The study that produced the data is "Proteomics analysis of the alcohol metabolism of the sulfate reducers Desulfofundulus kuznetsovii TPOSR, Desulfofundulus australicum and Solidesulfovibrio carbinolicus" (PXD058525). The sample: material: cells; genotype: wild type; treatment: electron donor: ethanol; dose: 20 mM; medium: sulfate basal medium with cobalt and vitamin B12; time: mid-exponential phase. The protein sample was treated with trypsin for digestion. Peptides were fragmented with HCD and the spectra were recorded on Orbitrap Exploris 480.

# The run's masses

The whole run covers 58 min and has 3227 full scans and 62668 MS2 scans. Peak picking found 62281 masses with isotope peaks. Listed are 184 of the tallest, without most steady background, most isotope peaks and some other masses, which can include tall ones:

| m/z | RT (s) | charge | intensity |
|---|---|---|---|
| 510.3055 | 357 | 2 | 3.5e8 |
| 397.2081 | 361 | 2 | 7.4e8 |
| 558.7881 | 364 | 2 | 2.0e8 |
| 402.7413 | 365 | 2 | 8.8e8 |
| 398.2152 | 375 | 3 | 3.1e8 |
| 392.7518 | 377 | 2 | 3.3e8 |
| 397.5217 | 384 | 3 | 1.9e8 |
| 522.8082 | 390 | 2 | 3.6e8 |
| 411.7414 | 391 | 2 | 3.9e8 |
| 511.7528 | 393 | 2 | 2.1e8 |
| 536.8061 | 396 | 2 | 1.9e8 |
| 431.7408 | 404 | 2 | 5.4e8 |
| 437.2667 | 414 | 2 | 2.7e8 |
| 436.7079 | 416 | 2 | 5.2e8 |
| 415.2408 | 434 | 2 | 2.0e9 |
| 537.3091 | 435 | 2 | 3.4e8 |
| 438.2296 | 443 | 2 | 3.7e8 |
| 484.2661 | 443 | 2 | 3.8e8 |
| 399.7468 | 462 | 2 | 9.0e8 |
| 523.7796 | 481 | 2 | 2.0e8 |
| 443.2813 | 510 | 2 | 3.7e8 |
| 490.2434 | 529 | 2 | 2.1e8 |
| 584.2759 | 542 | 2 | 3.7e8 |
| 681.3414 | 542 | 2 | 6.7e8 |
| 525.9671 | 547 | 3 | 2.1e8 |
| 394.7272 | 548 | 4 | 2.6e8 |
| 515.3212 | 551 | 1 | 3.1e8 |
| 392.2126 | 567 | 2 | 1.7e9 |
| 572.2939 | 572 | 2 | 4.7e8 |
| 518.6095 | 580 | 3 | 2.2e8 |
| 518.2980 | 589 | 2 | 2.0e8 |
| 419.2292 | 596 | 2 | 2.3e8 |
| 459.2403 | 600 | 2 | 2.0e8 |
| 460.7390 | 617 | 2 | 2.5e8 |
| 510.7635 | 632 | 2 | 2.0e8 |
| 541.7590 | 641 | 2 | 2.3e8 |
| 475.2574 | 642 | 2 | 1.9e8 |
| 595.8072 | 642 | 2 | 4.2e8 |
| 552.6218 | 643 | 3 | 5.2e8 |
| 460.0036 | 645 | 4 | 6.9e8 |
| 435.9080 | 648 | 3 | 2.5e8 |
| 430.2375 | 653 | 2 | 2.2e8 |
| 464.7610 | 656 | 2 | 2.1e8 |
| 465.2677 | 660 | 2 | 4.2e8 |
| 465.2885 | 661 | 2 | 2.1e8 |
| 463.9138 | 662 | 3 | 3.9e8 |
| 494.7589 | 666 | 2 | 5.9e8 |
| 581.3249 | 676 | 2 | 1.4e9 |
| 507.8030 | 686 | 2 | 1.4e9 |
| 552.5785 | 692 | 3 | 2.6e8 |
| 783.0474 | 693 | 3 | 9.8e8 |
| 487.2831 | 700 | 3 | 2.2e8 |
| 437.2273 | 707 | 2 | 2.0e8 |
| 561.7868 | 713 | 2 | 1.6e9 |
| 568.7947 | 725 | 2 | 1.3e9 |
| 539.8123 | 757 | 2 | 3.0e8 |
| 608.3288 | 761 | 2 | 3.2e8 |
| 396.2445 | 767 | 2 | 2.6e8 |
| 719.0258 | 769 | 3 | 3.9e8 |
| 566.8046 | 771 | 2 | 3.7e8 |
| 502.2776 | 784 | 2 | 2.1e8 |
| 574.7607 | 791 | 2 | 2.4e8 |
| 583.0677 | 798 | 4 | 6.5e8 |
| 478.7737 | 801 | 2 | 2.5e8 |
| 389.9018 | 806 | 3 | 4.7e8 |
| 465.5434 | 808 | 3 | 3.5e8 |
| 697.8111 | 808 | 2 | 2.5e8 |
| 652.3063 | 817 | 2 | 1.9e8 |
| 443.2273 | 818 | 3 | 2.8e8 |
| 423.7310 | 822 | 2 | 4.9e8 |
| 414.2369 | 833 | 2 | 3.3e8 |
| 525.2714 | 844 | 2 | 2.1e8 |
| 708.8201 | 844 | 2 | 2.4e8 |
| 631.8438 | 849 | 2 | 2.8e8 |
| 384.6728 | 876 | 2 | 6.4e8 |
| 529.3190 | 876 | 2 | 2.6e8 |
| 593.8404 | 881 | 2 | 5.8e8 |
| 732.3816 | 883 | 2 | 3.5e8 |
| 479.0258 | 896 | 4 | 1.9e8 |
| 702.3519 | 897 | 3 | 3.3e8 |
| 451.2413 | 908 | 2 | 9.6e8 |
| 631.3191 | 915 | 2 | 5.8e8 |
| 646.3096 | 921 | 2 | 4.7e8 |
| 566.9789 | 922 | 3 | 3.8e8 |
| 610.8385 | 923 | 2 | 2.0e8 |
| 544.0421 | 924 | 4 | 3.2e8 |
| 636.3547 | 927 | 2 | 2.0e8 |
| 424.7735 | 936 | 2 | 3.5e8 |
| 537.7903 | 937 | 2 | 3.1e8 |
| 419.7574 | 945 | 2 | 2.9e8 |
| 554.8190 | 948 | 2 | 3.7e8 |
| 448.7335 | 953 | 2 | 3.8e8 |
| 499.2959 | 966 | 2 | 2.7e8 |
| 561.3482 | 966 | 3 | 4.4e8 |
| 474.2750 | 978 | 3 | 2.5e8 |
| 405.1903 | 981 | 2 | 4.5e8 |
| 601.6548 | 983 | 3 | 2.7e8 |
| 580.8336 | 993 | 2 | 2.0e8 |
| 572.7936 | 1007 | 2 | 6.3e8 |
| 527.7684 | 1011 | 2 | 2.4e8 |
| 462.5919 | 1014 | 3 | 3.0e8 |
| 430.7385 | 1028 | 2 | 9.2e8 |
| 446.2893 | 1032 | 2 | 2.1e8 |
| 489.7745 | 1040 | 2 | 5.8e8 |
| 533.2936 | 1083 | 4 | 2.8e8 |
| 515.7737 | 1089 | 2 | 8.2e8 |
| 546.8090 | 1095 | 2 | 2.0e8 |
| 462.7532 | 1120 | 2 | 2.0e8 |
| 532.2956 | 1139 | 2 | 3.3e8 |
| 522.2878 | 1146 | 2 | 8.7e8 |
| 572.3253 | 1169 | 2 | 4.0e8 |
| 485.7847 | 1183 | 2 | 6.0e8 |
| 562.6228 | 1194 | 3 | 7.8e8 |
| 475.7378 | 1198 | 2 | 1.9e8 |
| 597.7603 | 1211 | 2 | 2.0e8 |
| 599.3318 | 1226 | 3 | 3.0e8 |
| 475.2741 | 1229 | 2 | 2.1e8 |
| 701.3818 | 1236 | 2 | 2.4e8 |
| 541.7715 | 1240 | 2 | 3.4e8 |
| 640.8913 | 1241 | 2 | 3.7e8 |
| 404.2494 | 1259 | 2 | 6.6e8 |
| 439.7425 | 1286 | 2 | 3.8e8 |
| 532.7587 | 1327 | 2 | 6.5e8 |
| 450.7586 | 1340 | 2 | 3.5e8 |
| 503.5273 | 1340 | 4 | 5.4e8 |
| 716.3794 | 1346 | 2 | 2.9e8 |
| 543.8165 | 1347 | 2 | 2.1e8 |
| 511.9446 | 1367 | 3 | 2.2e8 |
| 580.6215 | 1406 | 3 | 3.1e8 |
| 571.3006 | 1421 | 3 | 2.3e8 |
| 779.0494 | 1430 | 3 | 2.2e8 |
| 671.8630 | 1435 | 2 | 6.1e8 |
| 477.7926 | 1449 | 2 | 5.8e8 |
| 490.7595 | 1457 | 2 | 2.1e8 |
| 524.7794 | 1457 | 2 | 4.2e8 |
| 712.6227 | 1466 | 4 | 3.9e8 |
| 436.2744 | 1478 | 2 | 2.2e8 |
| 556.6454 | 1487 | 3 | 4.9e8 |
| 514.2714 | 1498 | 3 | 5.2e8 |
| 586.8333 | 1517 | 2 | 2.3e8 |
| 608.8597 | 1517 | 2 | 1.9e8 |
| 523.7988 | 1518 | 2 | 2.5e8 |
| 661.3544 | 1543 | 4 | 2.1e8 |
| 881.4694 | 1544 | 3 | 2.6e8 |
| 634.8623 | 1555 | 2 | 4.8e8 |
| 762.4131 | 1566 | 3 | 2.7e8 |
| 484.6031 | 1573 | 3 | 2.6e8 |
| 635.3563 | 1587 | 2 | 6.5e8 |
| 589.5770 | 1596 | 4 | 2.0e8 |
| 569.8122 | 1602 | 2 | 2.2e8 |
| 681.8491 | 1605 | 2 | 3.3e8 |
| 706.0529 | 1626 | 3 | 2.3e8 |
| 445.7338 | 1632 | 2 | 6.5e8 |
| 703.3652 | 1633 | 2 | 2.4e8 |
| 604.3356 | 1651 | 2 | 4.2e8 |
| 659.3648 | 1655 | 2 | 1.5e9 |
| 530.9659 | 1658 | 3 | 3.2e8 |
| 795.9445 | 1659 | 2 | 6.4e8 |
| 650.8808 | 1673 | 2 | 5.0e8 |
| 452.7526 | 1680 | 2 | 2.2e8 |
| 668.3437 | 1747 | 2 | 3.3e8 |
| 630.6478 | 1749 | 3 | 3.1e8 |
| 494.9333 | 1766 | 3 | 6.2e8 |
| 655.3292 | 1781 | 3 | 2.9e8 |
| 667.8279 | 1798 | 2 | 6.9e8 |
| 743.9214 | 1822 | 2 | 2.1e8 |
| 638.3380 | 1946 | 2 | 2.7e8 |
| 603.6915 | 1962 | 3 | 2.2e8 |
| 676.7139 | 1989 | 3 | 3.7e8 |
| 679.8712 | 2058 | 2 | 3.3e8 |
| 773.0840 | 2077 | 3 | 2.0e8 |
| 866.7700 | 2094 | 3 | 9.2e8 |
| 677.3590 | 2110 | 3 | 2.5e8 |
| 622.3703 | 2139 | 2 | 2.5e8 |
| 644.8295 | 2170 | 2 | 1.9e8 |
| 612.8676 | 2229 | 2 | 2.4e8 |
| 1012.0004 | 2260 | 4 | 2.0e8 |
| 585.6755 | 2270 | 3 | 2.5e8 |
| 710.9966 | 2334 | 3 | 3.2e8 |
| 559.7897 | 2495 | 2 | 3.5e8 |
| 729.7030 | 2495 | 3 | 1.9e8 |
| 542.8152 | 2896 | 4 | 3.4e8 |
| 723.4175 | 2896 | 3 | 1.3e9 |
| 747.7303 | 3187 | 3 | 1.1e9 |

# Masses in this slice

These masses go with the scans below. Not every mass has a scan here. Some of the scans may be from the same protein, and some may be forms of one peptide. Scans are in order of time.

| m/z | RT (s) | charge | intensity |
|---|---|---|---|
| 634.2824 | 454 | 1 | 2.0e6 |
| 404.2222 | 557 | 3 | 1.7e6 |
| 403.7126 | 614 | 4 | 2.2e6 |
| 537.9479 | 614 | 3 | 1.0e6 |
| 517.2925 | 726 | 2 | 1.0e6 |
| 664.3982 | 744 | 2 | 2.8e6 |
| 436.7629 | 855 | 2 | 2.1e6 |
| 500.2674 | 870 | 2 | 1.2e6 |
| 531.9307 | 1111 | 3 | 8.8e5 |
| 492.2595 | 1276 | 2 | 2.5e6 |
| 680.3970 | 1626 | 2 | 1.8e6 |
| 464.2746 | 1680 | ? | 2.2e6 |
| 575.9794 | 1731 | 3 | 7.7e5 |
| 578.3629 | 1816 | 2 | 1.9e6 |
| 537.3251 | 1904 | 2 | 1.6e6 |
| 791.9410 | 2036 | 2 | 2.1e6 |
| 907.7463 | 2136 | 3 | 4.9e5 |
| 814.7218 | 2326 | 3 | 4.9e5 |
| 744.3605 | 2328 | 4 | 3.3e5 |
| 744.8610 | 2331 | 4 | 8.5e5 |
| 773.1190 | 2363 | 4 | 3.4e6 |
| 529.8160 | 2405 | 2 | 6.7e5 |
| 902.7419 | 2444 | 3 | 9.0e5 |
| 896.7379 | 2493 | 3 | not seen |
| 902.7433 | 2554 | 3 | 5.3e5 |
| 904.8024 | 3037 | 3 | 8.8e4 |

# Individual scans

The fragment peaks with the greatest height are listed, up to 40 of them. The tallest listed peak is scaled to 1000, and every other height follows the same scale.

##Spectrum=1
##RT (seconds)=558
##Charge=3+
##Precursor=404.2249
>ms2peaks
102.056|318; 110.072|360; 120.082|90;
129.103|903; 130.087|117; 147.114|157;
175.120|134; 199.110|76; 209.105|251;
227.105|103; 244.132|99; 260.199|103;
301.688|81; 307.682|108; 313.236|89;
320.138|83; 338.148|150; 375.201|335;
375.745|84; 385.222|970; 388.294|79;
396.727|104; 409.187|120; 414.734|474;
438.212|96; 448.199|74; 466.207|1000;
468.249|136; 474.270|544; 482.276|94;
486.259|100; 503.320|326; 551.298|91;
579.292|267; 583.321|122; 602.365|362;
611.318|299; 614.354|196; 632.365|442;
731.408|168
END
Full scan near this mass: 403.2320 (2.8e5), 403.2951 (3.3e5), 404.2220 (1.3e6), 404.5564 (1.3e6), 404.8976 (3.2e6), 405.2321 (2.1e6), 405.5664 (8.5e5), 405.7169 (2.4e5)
Fragment ions: 466.207 (b5), 129.103 (y1-H2O), 632.365 (y5), 110.072 (imm(H)), 503.320 (y4), 102.056 (imm(E)), 579.292 (b6), 209.105 (b2), 614.354 (y5-H2O), 147.114 (y1), 338.148 (b3), 409.187 (b4), 130.087 (y1-NH3), 307.682 (y5-H2O(2+)), 260.199 (y2), 486.259 (int(LEDK)), 438.212 (a5), 551.298 (a6), 320.138 (b3-H2O), 388.294 (y3), 448.199 (b5-H2O)
First choice: HAEAGLEDKLK
ID confidence: fairly high, 90%
Probably co-isolated: RLDPEKVAER (3+), giving 175.120 (y1), 375.201 (y3), 385.222 (b3), 474.270 (y4), 482.276 (b4), 602.365 (y5), 611.318 (b5), 731.408 (y6)

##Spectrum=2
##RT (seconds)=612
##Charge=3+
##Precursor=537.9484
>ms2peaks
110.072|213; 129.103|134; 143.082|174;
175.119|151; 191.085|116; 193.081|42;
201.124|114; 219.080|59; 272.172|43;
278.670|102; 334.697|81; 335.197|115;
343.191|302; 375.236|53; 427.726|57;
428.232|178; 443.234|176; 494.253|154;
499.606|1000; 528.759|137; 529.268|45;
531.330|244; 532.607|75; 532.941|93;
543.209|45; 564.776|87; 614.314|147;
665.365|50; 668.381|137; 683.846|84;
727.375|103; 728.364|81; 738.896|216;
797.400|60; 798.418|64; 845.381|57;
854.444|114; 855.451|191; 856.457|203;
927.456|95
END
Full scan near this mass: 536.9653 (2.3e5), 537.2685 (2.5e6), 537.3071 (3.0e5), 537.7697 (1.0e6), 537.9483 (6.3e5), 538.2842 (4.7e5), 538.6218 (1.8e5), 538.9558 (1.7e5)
Fragment ions: 499.606 (y12(3+)), 343.191 (y5(2+)), 443.234 (y7(2+)), 175.119 (y1), 614.314 (y10(2+)), 528.759 (b9(2+)), 201.124 (a2), 727.375 (b6), 278.670 (y4(2+)), 927.456 (b8), 564.776 (y9(2+)), 683.846 (y11-NH3(2+)), 798.418 (b7), 797.400 (y6-NH3), 272.172 (y2)
First choice: DLRVNEAEERQPR
ID confidence: high, 99%

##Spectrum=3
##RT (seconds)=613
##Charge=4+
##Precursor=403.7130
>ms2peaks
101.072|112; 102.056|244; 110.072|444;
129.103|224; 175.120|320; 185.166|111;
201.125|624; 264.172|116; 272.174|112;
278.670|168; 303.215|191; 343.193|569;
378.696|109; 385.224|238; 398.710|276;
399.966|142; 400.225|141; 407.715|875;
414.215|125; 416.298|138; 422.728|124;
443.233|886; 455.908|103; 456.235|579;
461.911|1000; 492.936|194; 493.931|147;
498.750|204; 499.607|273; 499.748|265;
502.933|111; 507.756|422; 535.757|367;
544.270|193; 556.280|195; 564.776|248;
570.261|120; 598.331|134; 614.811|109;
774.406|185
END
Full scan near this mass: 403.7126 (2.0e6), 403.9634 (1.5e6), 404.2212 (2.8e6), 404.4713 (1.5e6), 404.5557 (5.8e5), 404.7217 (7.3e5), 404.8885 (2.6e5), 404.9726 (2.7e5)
Same neutral mass as scan 2, in a different charge state and at about the same time. Shared peaks include scan 2's y1, y2, y4(2+), y5(2+), y7(2+), y9(2+) and y12(3+).
Fragment ions: 461.911 (y11(3+)), 443.233 (y7(2+)), 407.715 (y6(2+)), 201.125 (a2), 343.193 (y5(2+)), 507.756 (y8(2+)), 175.120 (y1), 398.710 (y6-H2O(2+)), 499.607 (y12(3+)), 564.776 (y9(2+)), 102.056 (imm(E)), 385.224 (b3), 498.750 (y8-H2O(2+)), 278.670 (y4(2+)), 598.331 (b5), 414.215 (int(ERQ)), 272.174 (y2), 101.072 (imm(Q))
First choice: DLRVNEAEERQPR
ID confidence: high, 99%

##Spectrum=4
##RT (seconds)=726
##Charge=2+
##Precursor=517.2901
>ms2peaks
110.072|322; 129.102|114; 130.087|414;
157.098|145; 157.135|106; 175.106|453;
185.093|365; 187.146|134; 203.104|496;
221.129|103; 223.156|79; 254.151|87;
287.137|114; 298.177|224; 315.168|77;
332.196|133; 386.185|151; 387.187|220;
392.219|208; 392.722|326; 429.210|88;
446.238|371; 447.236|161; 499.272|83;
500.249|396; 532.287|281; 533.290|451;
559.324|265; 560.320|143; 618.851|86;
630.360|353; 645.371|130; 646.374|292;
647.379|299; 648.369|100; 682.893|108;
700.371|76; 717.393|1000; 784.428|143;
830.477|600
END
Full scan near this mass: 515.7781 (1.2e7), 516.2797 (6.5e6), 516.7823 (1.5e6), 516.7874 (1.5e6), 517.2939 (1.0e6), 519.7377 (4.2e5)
Fragment ions: 717.393 (y7), 830.477 (y8), 203.104 (b2), 175.106 (a2), 130.087 (y1-NH3), 446.238 (y4), 185.093 (b2-H2O), 630.360 (y6), 559.324 (y5), 298.177 (b3-H2O), 332.196 (y3), 129.102 (y1-H2O), 429.210 (y4-NH3), 315.168 (y3-NH3), 700.371 (y7-NH3)
First choice: TTLSAINQGK picked at isotope +1
ID confidence: high, 99%

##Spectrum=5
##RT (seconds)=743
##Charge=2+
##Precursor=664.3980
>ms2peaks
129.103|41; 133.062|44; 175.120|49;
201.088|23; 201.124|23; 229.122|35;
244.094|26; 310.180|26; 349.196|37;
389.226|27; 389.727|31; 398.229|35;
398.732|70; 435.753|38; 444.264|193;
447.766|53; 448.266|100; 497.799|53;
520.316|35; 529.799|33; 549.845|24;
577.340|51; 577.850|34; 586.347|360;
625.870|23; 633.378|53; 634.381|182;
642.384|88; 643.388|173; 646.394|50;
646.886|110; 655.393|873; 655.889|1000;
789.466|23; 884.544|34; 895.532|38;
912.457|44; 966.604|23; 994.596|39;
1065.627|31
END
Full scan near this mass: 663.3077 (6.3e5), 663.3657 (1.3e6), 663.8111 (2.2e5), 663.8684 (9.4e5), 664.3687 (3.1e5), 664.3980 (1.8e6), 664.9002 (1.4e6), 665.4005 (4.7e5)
Fragment ions: 655.889 (p-NH3(2+)), 655.393 (p-H2O(2+)), 444.264 (y7(2+)), 577.340 (b10(2+)), 175.120 (y1), 435.753 (y7-NH3(2+))
First choice: LIVDRETGRLR
ID confidence: low, 60%

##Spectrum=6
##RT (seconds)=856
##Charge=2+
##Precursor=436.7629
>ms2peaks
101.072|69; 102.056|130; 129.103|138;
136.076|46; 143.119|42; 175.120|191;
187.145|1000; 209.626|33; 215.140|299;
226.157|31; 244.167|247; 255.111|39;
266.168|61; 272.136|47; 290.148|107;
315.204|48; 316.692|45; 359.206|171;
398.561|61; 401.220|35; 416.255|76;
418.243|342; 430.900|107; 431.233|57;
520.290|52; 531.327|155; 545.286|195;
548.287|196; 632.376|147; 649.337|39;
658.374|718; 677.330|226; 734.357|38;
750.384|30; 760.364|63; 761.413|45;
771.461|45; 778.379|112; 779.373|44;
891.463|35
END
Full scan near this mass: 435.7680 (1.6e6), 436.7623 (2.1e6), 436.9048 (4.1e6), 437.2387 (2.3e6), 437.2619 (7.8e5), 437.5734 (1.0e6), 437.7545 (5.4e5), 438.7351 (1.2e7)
Fragment ions: 187.145 (a2), 658.374 (y6), 215.140 (b2), 244.167 (y2), 545.286 (y5), 129.103 (y1-H2O), 102.056 (imm(E)), 416.255 (y4), 315.204 (y3), 771.461 (y7), 226.157 (y2-H2O)
First choice: TLLETAPK
ID confidence: high, 99%
Probably co-isolated: DRYLETLKDR (3+), giving 175.120 (y1), 272.136 (b2), 290.148 (y2), 418.243 (y3), 531.327 (y4), 548.287 (b4), 632.376 (y5), 677.330 (b5), 778.379 (b6), 891.463 (b7)

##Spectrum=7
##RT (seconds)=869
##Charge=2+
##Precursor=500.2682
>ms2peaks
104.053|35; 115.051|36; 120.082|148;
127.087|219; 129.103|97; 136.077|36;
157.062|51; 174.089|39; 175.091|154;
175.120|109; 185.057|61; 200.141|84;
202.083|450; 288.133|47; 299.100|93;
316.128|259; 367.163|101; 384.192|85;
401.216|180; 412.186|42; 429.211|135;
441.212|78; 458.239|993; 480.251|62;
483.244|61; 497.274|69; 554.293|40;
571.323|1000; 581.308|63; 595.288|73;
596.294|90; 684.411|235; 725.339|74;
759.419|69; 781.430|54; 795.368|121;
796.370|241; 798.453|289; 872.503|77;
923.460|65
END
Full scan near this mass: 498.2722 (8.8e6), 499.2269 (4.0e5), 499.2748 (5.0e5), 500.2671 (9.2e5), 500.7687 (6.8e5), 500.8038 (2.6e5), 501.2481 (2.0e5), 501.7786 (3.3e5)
Fragment ions: 571.323 (y5), 458.239 (y4), 202.083 (b2), 798.453 (y7), 316.128 (b3), 684.411 (y6), 401.216 (y3), 429.211 (b4), 175.120 (y1), 299.100 (b3-NH3), 384.192 (y3-NH3), 441.212 (y4-NH3), 581.308 (b6-H2O), 185.057 (b2-NH3), 781.430 (y7-NH3), 288.133 (a3), 412.186 (b4-NH3), 554.293 (y5-NH3), 174.089 (a2)
First choice: SNNLLGPER
ID confidence: high, 99%

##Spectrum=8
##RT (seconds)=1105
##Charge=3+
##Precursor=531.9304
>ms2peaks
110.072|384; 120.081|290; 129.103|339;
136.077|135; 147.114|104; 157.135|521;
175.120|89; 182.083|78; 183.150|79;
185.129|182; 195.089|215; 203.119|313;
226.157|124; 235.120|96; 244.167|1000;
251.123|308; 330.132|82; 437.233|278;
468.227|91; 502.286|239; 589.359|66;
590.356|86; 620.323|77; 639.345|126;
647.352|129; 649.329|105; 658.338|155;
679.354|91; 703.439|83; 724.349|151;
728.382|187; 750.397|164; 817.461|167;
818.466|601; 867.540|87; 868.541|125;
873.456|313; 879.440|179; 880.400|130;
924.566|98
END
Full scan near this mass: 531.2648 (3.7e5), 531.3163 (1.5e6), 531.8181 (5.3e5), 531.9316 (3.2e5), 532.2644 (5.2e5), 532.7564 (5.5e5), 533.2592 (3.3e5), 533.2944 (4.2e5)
Fragment ions: 110.072 (imm(H)), 203.119 (y3(2+)), 873.456 (y7), 251.123 (a2), 120.081 (imm(F)), 437.233 (y7(2+)), 502.286 (y4), 658.338 (y11(2+)), 639.345 (y5), 649.329 (y11-H2O(2+)), 175.120 (y1), 330.132 (int(EEA))
First choice: FMEEALPHHPVMR
ID confidence: high, 99%

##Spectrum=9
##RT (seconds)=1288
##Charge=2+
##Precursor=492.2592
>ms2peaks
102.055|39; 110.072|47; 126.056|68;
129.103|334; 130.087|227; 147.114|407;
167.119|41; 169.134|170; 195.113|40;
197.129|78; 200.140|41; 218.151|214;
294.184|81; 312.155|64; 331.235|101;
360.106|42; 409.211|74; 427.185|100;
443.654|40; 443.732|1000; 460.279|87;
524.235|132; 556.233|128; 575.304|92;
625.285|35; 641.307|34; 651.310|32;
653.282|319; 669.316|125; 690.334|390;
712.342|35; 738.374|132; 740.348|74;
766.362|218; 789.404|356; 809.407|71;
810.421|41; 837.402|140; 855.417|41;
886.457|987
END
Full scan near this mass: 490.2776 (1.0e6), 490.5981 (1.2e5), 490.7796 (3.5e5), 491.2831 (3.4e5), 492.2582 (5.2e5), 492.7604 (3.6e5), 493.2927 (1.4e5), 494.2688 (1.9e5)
Fragment ions: none
First choice: unassigned

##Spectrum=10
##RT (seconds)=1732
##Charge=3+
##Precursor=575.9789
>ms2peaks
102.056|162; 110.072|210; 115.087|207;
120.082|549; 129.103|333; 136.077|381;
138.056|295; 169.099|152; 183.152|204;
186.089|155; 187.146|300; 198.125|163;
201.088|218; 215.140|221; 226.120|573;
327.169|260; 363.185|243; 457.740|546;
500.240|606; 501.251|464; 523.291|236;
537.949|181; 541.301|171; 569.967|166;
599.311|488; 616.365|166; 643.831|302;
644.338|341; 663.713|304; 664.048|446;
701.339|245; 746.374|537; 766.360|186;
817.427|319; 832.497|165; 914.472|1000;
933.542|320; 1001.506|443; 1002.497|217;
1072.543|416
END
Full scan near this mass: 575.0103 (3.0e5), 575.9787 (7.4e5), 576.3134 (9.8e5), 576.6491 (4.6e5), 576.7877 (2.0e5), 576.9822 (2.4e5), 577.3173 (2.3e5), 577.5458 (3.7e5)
Fragment ions: 914.472 (y8), 500.240 (y4), 226.120 (b2), 120.082 (imm(F)), 457.740 (y8(2+)), 746.374 (y6), 599.311 (y5), 501.251 (y9(2+)), 1001.506 (y9), 1072.543 (y10), 817.427 (y7), 187.146 (int(TL-CO)), 327.169 (b3), 363.185 (y3), 523.291 (b5-H2O), 215.140 (int(TL)), 110.072 (imm(H)), 541.301 (b5), 198.125 (a2), 169.099 (int(PA))
First choice: PQTLTLASPAFVHMGR
ID confidence: high, 99%

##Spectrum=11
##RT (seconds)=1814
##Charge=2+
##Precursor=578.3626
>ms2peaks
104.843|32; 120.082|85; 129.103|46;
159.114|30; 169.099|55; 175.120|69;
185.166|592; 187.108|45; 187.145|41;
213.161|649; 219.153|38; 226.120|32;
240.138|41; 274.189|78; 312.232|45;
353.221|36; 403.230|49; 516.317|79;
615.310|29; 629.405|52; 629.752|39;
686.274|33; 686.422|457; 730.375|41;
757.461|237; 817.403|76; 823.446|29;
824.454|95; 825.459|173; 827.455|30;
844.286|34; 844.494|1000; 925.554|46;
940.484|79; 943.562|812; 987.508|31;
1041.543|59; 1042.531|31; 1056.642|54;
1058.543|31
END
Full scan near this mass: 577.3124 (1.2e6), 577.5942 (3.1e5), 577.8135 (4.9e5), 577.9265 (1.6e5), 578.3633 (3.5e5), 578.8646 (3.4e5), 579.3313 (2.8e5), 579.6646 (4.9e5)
Fragment ions: 844.494 (y8), 943.562 (y9), 213.161 (b2), 185.166 (a2), 686.422 (y6), 757.461 (y7), 516.317 (y4), 274.189 (y2), 175.120 (y1), 169.099 (int(VS-H2O)), 1056.642 (y10), 629.405 (y5), 403.230 (y3), 925.554 (y9-H2O), 312.232 (b3), 187.108 (int(VS)), 159.114 (int(VS-CO))
First choice: VLVSAGLLEVR
ID confidence: high, 99%

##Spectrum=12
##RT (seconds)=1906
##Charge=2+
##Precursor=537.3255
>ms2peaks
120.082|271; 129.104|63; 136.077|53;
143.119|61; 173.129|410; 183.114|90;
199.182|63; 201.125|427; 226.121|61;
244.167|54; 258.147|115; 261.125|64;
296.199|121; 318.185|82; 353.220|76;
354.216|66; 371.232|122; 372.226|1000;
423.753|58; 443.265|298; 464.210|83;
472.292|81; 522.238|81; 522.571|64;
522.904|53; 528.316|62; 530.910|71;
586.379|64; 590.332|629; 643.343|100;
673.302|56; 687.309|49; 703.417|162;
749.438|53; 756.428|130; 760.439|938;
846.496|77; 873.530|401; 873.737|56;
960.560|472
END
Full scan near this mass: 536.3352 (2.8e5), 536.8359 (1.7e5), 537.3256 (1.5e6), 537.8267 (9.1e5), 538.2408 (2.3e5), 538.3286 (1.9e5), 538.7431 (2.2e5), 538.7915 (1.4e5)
Fragment ions: 372.226 (y4), 760.439 (y8), 590.332 (y6), 960.560 (y10), 201.125 (b2), 173.129 (a2), 873.530 (y9), 443.265 (y5), 120.082 (imm(F)), 703.417 (y7), 371.232 (b4), 296.199 (b3-H2O), 258.147 (y3-NH3), 183.114 (b2-H2O), 318.185 (int(GIF)), 353.220 (b4-H2O), 354.216 (y4-H2O), 129.104 (y1-H2O), 528.316 (p-H2O(2+)), 226.121 (int(APG))
First choice: ISLGIFAPGAK
ID confidence: high, 99%

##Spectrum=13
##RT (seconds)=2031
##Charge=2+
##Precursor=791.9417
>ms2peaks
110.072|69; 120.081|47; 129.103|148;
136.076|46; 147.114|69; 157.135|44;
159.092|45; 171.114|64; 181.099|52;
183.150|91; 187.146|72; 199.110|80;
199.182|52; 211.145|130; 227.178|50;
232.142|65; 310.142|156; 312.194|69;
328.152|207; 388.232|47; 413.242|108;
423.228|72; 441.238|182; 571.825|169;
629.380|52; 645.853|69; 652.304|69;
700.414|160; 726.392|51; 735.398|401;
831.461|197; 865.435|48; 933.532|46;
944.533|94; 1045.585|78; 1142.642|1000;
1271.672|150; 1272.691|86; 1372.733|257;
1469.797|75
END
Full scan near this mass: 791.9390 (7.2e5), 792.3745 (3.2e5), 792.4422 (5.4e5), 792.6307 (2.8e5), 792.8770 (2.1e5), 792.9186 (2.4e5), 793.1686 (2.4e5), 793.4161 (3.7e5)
Fragment ions: 1142.642 (y11), 735.398 (y14(2+)), 1372.733 (y13), 328.152 (int(PTE)), 831.461 (y8), 441.238 (b4), 571.825 (y11(2+)), 700.414 (y7), 310.142 (int(PTE-H2O)), 211.145 (b2), 413.242 (a4), 944.533 (y9), 183.150 (a2), 199.110 (int(PT)), 1045.585 (y10), 1469.797 (y14), 423.228 (b4-H2O), 312.194 (b3), 232.142 (y2), 171.114 (int(LG)), 629.380 (y6), 181.099 (int(PT-H2O)), 726.392 (y14-H2O(2+)), 388.232 (y4)
First choice: IPTEPTLMAQLGVGR
ID confidence: high, 99%

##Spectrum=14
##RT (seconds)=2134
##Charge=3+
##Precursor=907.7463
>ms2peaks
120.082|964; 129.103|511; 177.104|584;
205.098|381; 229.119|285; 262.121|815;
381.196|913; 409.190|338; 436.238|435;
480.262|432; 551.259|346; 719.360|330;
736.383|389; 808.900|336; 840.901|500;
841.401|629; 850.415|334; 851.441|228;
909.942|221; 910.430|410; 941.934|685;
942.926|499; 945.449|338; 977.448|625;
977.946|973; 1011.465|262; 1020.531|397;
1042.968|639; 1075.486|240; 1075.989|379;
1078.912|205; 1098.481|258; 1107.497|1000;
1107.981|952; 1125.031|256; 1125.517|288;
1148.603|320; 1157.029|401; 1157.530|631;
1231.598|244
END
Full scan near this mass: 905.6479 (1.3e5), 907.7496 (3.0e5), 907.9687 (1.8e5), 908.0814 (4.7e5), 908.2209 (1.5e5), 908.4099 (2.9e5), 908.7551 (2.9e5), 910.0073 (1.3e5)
Fragment ions: 1107.497 (y22(2+)), 977.946 (y20(2+) isotope), 120.082 (imm(F)), 381.196 (a4), 262.121 (b3), 941.934 (y19(2+)), 1042.968 (y21(2+)), 1157.530 (y23(2+) isotope), 841.401 (y17(2+) isotope), 977.448 (y20(2+)), 177.104 (a2), 840.901 (y17(2+)), 436.238 (y4), 1157.029 (y23(2+)), 1020.531 (y10), 736.383 (y7), 205.098 (b2), 1075.989 (y22-CH4SO(2+) isotope), 551.259 (y5), 409.190 (b4), 945.449 (y20-CH4SO(2+)), 808.900 (y17-CH4SO(2+)), 850.415 (y8), 719.360 (y14(2+)), 1148.603 (y11), 229.119 (int(VE)), 1098.481 (y22-H2O(2+)), 1125.031 (y23-CH4SO(2+)), 1075.486 (y22-CH4SO(2+))
First choice: GFGFVEMASDGADAAM(ox)QGLNGKDFGGR
ID confidence: high, 99%

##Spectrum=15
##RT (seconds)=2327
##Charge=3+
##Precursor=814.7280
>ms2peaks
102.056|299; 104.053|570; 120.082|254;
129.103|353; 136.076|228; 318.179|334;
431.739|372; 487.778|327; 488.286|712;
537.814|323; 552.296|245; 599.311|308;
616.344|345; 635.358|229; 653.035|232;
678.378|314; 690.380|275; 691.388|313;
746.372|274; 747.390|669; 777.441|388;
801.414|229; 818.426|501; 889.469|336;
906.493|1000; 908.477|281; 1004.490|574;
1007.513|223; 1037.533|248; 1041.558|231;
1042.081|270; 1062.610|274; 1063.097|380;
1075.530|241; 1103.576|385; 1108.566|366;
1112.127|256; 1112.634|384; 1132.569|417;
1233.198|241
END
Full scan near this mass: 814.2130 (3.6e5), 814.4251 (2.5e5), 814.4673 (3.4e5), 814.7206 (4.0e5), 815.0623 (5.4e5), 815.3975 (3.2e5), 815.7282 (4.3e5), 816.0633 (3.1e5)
Fragment ions: 906.493 (b8), 488.286 (y5), 747.390 (y7), 1004.490 (y10), 104.053 (imm(M)), 818.426 (y8), 777.441 (b7), 1108.566 (b10), 129.103 (y1-H2O), 616.344 (y6), 889.469 (y9), 318.179 (y3), 678.378 (b6), 599.311 (y6-NH3), 102.056 (imm(E)), 120.082 (imm(F)), 1037.533 (b9), 1075.530 (y11)
First choice: LRGFGFVEMASDGADAAMQGLNGK
ID confidence: high, 99%

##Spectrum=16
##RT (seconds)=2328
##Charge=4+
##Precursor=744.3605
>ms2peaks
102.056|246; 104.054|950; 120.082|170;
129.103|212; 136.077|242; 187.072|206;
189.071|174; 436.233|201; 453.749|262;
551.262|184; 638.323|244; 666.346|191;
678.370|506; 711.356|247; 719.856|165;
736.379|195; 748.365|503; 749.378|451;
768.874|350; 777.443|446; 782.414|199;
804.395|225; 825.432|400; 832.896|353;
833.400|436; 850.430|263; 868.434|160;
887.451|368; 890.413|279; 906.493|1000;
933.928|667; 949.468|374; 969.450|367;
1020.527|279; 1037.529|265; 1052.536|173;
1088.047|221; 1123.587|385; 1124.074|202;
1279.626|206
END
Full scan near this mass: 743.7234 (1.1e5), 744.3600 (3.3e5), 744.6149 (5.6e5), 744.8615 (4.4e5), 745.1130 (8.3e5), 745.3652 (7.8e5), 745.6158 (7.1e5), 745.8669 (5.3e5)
Compared with scan 15, the neutral mass is about 532.25 Da heavier. The peaks in common include that scan's b6, b7, b8 and b9. Shifted by that mass: scan 15's y3 to 850.430 (y8 here), y5 to 1020.527 (y10 here), y7 to 1279.626 (y12 here).
Fragment ions: 906.493 (b8), 104.054 (imm(M)), 933.928 (y19(2+)), 678.370 (b6), 777.443 (b7), 833.400 (y8-NH3), 969.450 (y20(2+)), 832.896 (y17(2+)), 768.874 (y15(2+)), 890.413 (y18(2+)), 1020.527 (y10), 1037.529 (b9), 850.430 (y8), 453.749 (b8(2+)), 711.356 (y14(2+)), 102.056 (imm(E)), 804.395 (y16(2+)), 1279.626 (y12), 187.072 (int(AD)), 436.233 (y4), 736.379 (y7), 551.262 (y5), 120.082 (imm(F)), 719.856 (b14(2+))
First choice: LRGFGFVEMASDGADAAMQGLNGKDFGGR
ID confidence: high, 99%

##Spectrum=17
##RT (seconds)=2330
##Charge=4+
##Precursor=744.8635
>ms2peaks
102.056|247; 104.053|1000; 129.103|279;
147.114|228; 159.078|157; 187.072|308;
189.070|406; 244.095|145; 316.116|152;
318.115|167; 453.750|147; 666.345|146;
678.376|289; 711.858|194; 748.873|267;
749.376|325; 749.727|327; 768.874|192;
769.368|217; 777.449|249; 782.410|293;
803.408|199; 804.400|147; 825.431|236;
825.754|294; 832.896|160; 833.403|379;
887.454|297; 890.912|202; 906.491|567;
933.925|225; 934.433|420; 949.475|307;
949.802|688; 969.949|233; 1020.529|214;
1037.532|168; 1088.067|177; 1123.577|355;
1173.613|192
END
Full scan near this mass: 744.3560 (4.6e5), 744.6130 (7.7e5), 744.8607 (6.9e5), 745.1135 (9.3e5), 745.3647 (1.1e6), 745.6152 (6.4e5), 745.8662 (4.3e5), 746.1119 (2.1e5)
Fragment ions: 104.053 (imm(M)), 906.491 (b8), 934.433 (y19(2+) isotope), 833.403 (y8-NH3), 678.376 (b6), 777.449 (b7), 102.056 (imm(E)), 933.925 (y19(2+)), 769.368 (y15(2+) isotope), 1020.529 (y10), 768.874 (y15(2+)), 1037.532 (b9), 832.896 (y17(2+)), 804.400 (y16(2+)), 453.750 (b8(2+)), 244.095 (int(DGA))
First choice: LRGFGFVEMASDGADAAMQGLNGKDFGGR picked at isotope +2
ID confidence: fairly high, 85%

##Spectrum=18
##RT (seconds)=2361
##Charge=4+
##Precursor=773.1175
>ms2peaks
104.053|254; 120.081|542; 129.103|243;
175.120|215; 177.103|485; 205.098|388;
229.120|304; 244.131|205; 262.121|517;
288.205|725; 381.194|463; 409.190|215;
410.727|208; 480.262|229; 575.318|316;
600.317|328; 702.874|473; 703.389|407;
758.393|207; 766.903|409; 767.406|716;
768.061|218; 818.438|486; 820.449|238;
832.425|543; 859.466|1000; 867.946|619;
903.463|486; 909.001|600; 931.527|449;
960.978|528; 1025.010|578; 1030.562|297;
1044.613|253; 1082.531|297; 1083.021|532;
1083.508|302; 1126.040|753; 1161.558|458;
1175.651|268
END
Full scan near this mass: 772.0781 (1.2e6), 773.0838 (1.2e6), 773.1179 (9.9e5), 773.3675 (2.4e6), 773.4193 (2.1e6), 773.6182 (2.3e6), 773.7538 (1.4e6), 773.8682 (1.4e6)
Relative to scan 14, this peptide measures about 368.22 Da heavier. The peaks in common include that scan's b2, b3 and b4. Shifted by that mass, divided by the ion's charge: that scan's y14(2+) to 903.463 (y17(2+) here), y17(2+) to 1025.010 (y20(2+) here), y19(2+) to 1126.040 (y22(2+) here), y20(2+) to 1161.558 (y23(2+) here).
Fragment ions: 1126.040 (y22(2+)), 288.205 (y2), 767.406 (y14(2+) isotope), 867.946 (y16(2+)), 1025.010 (y20(2+)), 832.425 (y15(2+)), 120.081 (imm(F)), 960.978 (y18(2+)), 262.121 (b3), 903.463 (y17(2+)), 177.103 (a2), 702.874 (y13(2+)), 381.194 (a4), 1161.558 (y23(2+)), 766.903 (y14(2+)), 205.098 (b2), 229.120 (int(VE)), 1082.531 (y21(2+)), 104.053 (imm(M)), 820.449 (y7), 175.120 (y1), 409.190 (b4), 410.727 (y7(2+)), 758.393 (y14-NH3(2+)), 244.131 (int(KD))
First choice: GFGFVEMASDGADAAMQGLNGKDFGGRDLR
ID confidence: high, 99%
Probably co-isolated: WADKVGGDISIMLLDKASLER (3+), giving 575.318 (y5), 600.317 (b5), 818.438 (y7), 931.527 (y8), 1044.613 (y9), 1175.651 (y10)

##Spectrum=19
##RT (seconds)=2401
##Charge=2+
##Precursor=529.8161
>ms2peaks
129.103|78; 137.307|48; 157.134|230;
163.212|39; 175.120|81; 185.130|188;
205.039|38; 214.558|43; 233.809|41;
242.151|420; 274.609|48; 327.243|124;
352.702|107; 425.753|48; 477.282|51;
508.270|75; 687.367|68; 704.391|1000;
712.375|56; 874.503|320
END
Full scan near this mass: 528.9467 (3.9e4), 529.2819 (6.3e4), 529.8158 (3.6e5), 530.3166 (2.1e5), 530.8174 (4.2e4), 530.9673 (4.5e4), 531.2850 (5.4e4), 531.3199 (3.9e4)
Fragment ions: 704.391 (y5), 242.151 (b3), 874.503 (y7), 157.134 (a2), 185.130 (b2), 352.702 (y5(2+)), 175.120 (y1), 508.270 (y3), 687.367 (y5-NH3)
First choice: ALGLPVFWR
ID confidence: fairly high, 95%

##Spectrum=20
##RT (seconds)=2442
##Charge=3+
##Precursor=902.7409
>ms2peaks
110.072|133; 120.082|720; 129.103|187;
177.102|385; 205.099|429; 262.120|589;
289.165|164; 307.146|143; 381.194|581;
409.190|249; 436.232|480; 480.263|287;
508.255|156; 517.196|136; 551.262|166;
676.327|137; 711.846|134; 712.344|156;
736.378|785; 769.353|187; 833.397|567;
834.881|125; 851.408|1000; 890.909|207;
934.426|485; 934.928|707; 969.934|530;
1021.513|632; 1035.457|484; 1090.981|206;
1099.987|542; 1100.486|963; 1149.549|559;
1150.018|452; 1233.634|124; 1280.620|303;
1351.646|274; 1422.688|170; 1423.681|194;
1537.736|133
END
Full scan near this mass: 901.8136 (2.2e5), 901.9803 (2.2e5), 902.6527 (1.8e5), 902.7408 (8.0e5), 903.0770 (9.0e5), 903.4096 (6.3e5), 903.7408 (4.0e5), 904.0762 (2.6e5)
Against scan 14, the neutral mass is about 15.02 Da lighter. The peaks in common include that scan's b2, b3, b4, y4, y5 and y7. Moved by the same mass, divided by the ion's charge: scan 14's y14(2+) to 711.846, y17(2+) to 833.397, y19(2+) to 934.426, y20(2+) to 969.934, y21(2+) to 1035.457.
Fragment ions: 851.408 (y8), 1100.486 (y22(2+) isotope), 736.378 (y7), 120.082 (imm(F)), 934.928 (y19(2+) isotope), 1021.513 (y10), 262.120 (b3), 381.194 (a4), 833.397 (y17(2+)), 1149.549 (y11), 1099.987 (y22(2+)), 969.934 (y20(2+)), 934.426 (y19(2+)), 1035.457 (y21(2+)), 436.232 (y4), 205.099 (b2), 177.102 (a2), 1280.620 (y12), 480.263 (a5), 1351.646 (y13), 409.190 (b4), 890.909 (y18(2+)), 1090.981 (y22-H2O(2+)), 1423.681 (y14 isotope), 769.353 (y15(2+)), 1422.688 (y14), 551.262 (y5), 289.165 (y3), 508.255 (b5), 712.344 (y14(2+) isotope), 676.327 (y13(2+)), 711.846 (y14(2+)), 1537.736 (y15)
First choice: GFGFVEMASDGADAAMQGLN(deam)GKDFGGR
ID confidence: high, 99%

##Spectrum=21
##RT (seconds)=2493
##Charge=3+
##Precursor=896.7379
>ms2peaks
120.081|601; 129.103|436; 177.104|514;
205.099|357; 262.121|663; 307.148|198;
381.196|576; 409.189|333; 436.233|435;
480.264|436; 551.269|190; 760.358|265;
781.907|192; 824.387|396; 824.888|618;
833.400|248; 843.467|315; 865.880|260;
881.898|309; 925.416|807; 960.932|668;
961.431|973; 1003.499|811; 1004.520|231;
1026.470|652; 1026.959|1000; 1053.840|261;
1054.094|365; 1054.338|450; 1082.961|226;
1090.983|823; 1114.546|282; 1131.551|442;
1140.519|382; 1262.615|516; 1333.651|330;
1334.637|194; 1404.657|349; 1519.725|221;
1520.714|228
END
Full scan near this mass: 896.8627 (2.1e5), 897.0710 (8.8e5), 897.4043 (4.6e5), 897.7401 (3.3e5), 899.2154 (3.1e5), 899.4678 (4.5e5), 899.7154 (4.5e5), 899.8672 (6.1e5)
Against scan 20, this peptide measures about 18.01 Da lighter. Shared peaks include scan 20's b2, b3, b4, y4 and y5. Moved by the same mass: scan 20's y8 to 833.400, y10 to 1003.499, y11 to 1131.551, y12 to 1262.615, y13 to 1333.651.
Fragment ions: 961.431 (y20(2+) isotope), 1090.983 (y22(2+)), 1003.499 (y10), 925.416 (y19(2+)), 960.932 (y20(2+)), 262.121 (b3), 1026.470 (y21(2+)), 824.888 (y17(2+) isotope), 120.081 (imm(F)), 381.196 (a4), 1262.615 (y12), 177.104 (a2), 1131.551 (y11), 436.233 (y4), 824.387 (y17(2+)), 1140.519 (y23(2+)), 205.099 (b2), 1404.657 (y14), 409.189 (b4), 1333.651 (y13), 881.898 (y18(2+)), 1114.546 (y11-NH3), 760.358 (y15(2+)), 833.400 (y8), 1519.725 (y15), 551.269 (y5)
First choice: GFGFVEMASDGADAAMQGLN(-nh3)GKDFGGR
ID confidence: medium, 70%

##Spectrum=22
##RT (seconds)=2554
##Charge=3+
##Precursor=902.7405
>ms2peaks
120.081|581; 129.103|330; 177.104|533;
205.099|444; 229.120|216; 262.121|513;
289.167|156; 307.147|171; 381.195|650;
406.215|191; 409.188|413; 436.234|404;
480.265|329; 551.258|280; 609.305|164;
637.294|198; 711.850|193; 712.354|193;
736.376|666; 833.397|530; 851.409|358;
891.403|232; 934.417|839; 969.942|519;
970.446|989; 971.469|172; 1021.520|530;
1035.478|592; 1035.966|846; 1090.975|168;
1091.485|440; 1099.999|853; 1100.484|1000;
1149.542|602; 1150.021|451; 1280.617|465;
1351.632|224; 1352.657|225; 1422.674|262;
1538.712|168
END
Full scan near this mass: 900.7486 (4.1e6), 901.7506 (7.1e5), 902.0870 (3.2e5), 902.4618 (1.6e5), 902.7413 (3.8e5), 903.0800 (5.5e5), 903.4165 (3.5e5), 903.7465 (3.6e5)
The same precursor as scan 20, but 2 min later. Recurring here: scan 20's y13, y14, y14(2+), y17(2+), y19(2+), y20(2+), y21(2+) and y22(2+).
Fragment ions: 970.446 (y20(2+) isotope), 1099.999 (y22(2+)), 934.417 (y19(2+)), 736.376 (y7), 381.195 (a4), 1149.542 (y11), 1035.478 (y21(2+)), 120.081 (imm(F)), 177.104 (a2), 1021.520 (y10), 833.397 (y17(2+)), 969.942 (y20(2+)), 262.121 (b3), 1280.617 (y12), 205.099 (b2), 1091.485 (y22-NH3(2+)), 409.188 (b4), 436.234 (y4), 851.409 (y8), 551.258 (y5), 1422.674 (y14), 1351.632 (y13), 229.120 (int(VE)), 637.294 (b6), 711.850 (y14(2+)), 712.354 (y14(2+) isotope), 1090.975 (y22-H2O(2+)), 609.305 (a6), 289.167 (y3)
First choice: GFGFVEMASDGADAAMQGLN(deam)GKDFGGR
ID confidence: high, 99%

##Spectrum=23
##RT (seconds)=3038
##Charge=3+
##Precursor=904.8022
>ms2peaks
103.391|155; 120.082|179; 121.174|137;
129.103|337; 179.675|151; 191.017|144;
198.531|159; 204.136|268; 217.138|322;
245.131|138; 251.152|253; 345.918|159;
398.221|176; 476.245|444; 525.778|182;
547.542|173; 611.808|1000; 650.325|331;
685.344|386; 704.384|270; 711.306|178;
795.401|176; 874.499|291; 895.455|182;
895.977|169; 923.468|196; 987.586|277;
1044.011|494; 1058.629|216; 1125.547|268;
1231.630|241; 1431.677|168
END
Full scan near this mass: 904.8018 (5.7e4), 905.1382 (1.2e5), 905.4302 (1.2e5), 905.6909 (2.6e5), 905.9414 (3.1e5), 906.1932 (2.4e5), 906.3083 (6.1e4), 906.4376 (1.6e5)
Fragment ions: 874.499 (y7), 987.586 (y8), 704.384 (y5), 251.152 (b2), 1231.630 (y21(2+)), 1058.629 (y9), 923.468 (b8), 895.455 (a8), 120.082 (imm(F)), 711.306 (b6)
First choice: HLEESDLVVEDMEKALGLPVFWR
ID confidence: fairly high, 90%

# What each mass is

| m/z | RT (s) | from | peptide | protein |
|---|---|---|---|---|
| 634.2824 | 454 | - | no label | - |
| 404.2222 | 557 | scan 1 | HAEAGLEDKLK | Cobyrinic acid a,c-diamide synthase (A0A4P6HHN0) |
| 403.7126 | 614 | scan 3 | DLRVNEAEERQPR | RNA-binding protein (A0A4P6HN59) |
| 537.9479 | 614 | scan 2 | DLRVNEAEERQPR | RNA-binding protein (A0A4P6HN59) |
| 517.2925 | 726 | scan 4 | TTLSAINQGK picked at isotope +1 | Cobyrinic acid a,c-diamide synthase (A0A4P6HHN0) |
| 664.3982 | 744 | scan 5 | LIVDRETGRLR (uncertain) | RNA-binding protein (A0A4P6HN59), if the peptide is right |
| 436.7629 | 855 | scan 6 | TLLETAPK | Cobyrinic acid a,c-diamide synthase (A0A4P6HHN0) |
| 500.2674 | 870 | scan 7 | SNNLLGPER | Histidine kinase (A0A4P6HXP9) |
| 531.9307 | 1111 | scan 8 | FMEEALPHHPVMR | Histidine kinase (A0A4P6HXP9) |
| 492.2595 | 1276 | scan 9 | no label | - |
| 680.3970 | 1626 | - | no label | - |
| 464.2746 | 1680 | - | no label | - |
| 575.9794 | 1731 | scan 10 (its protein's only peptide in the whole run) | PQTLTLASPAFVHMGR | YbhB/YbcL family Raf kinase inhibitor-like protein (A0A4V0YRC5) (rests on one peptide) |
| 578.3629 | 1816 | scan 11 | VLVSAGLLEVR | FadR family transcriptional regulator (A0A4P6HJV7) |
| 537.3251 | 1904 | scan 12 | ISLGIFAPGAK | FadR family transcriptional regulator (A0A4P6HJV7) |
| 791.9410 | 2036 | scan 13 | IPTEPTLMAQLGVGR | FadR family transcriptional regulator (A0A4P6HJV7) |
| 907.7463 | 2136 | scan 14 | GFGFVEMASDGADAAM(ox)QGLNGKDFGGR | RNA-binding protein (A0A4P6HN59) |
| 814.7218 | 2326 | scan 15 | LRGFGFVEMASDGADAAMQGLNGK | RNA-binding protein (A0A4P6HN59) |
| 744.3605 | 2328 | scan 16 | LRGFGFVEMASDGADAAMQGLNGKDFGGR | RNA-binding protein (A0A4P6HN59) |
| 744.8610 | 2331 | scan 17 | LRGFGFVEMASDGADAAMQGLNGKDFGGR picked at isotope +2 | RNA-binding protein (A0A4P6HN59) |
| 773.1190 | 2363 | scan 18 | GFGFVEMASDGADAAMQGLNGKDFGGRDLR | RNA-binding protein (A0A4P6HN59) |
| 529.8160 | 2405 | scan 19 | ALGLPVFWR | Cobyrinic acid a,c-diamide synthase (A0A4P6HHN0) |
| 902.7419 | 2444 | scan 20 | GFGFVEMASDGADAAMQGLN(deam)GKDFGGR | RNA-binding protein (A0A4P6HN59) |
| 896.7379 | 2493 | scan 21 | GFGFVEMASDGADAAMQGLN(-nh3)GKDFGGR (uncertain) | RNA-binding protein (A0A4P6HN59), if the peptide is right |
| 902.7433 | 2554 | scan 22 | GFGFVEMASDGADAAMQGLN(deam)GKDFGGR | RNA-binding protein (A0A4P6HN59) |
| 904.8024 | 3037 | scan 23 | HLEESDLVVEDMEKALGLPVFWR | Cobyrinic acid a,c-diamide synthase (A0A4P6HHN0) |

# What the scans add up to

- Scans 1, 4, 6, 19 and 23: 5 peptides of Cobyrinic acid a,c-diamide synthase (C3Y92_04990, A0A4P6HHN0, Solidesulfovibrio carbinolicus). These scans cover residues 289-299, 305-327 and 334-351 of its 388 residues.
- Scans 2, 3, 14, 15, 16, 17, 18, 20 and 22: 5 peptides of RNA-binding protein (C3Y92_04640, A0A4P6HN59, Solidesulfovibrio carbinolicus). These scans cover residues 43-84 of its 97 residues. Scans 5 and 21 may belong here too.
- Scans 7 and 8: 2 peptides of Histidine kinase (C3Y92_01785, A0A4P6HXP9, Solidesulfovibrio carbinolicus). These scans cover residues 189-201 and 213-221 of its 427 residues.
- Scans 11, 12 and 13: 3 peptides of FadR family transcriptional regulator (C3Y92_07895, A0A4P6HJV7, Solidesulfovibrio carbinolicus). These scans cover residues 25-50 and 59-69 of its 231 residues.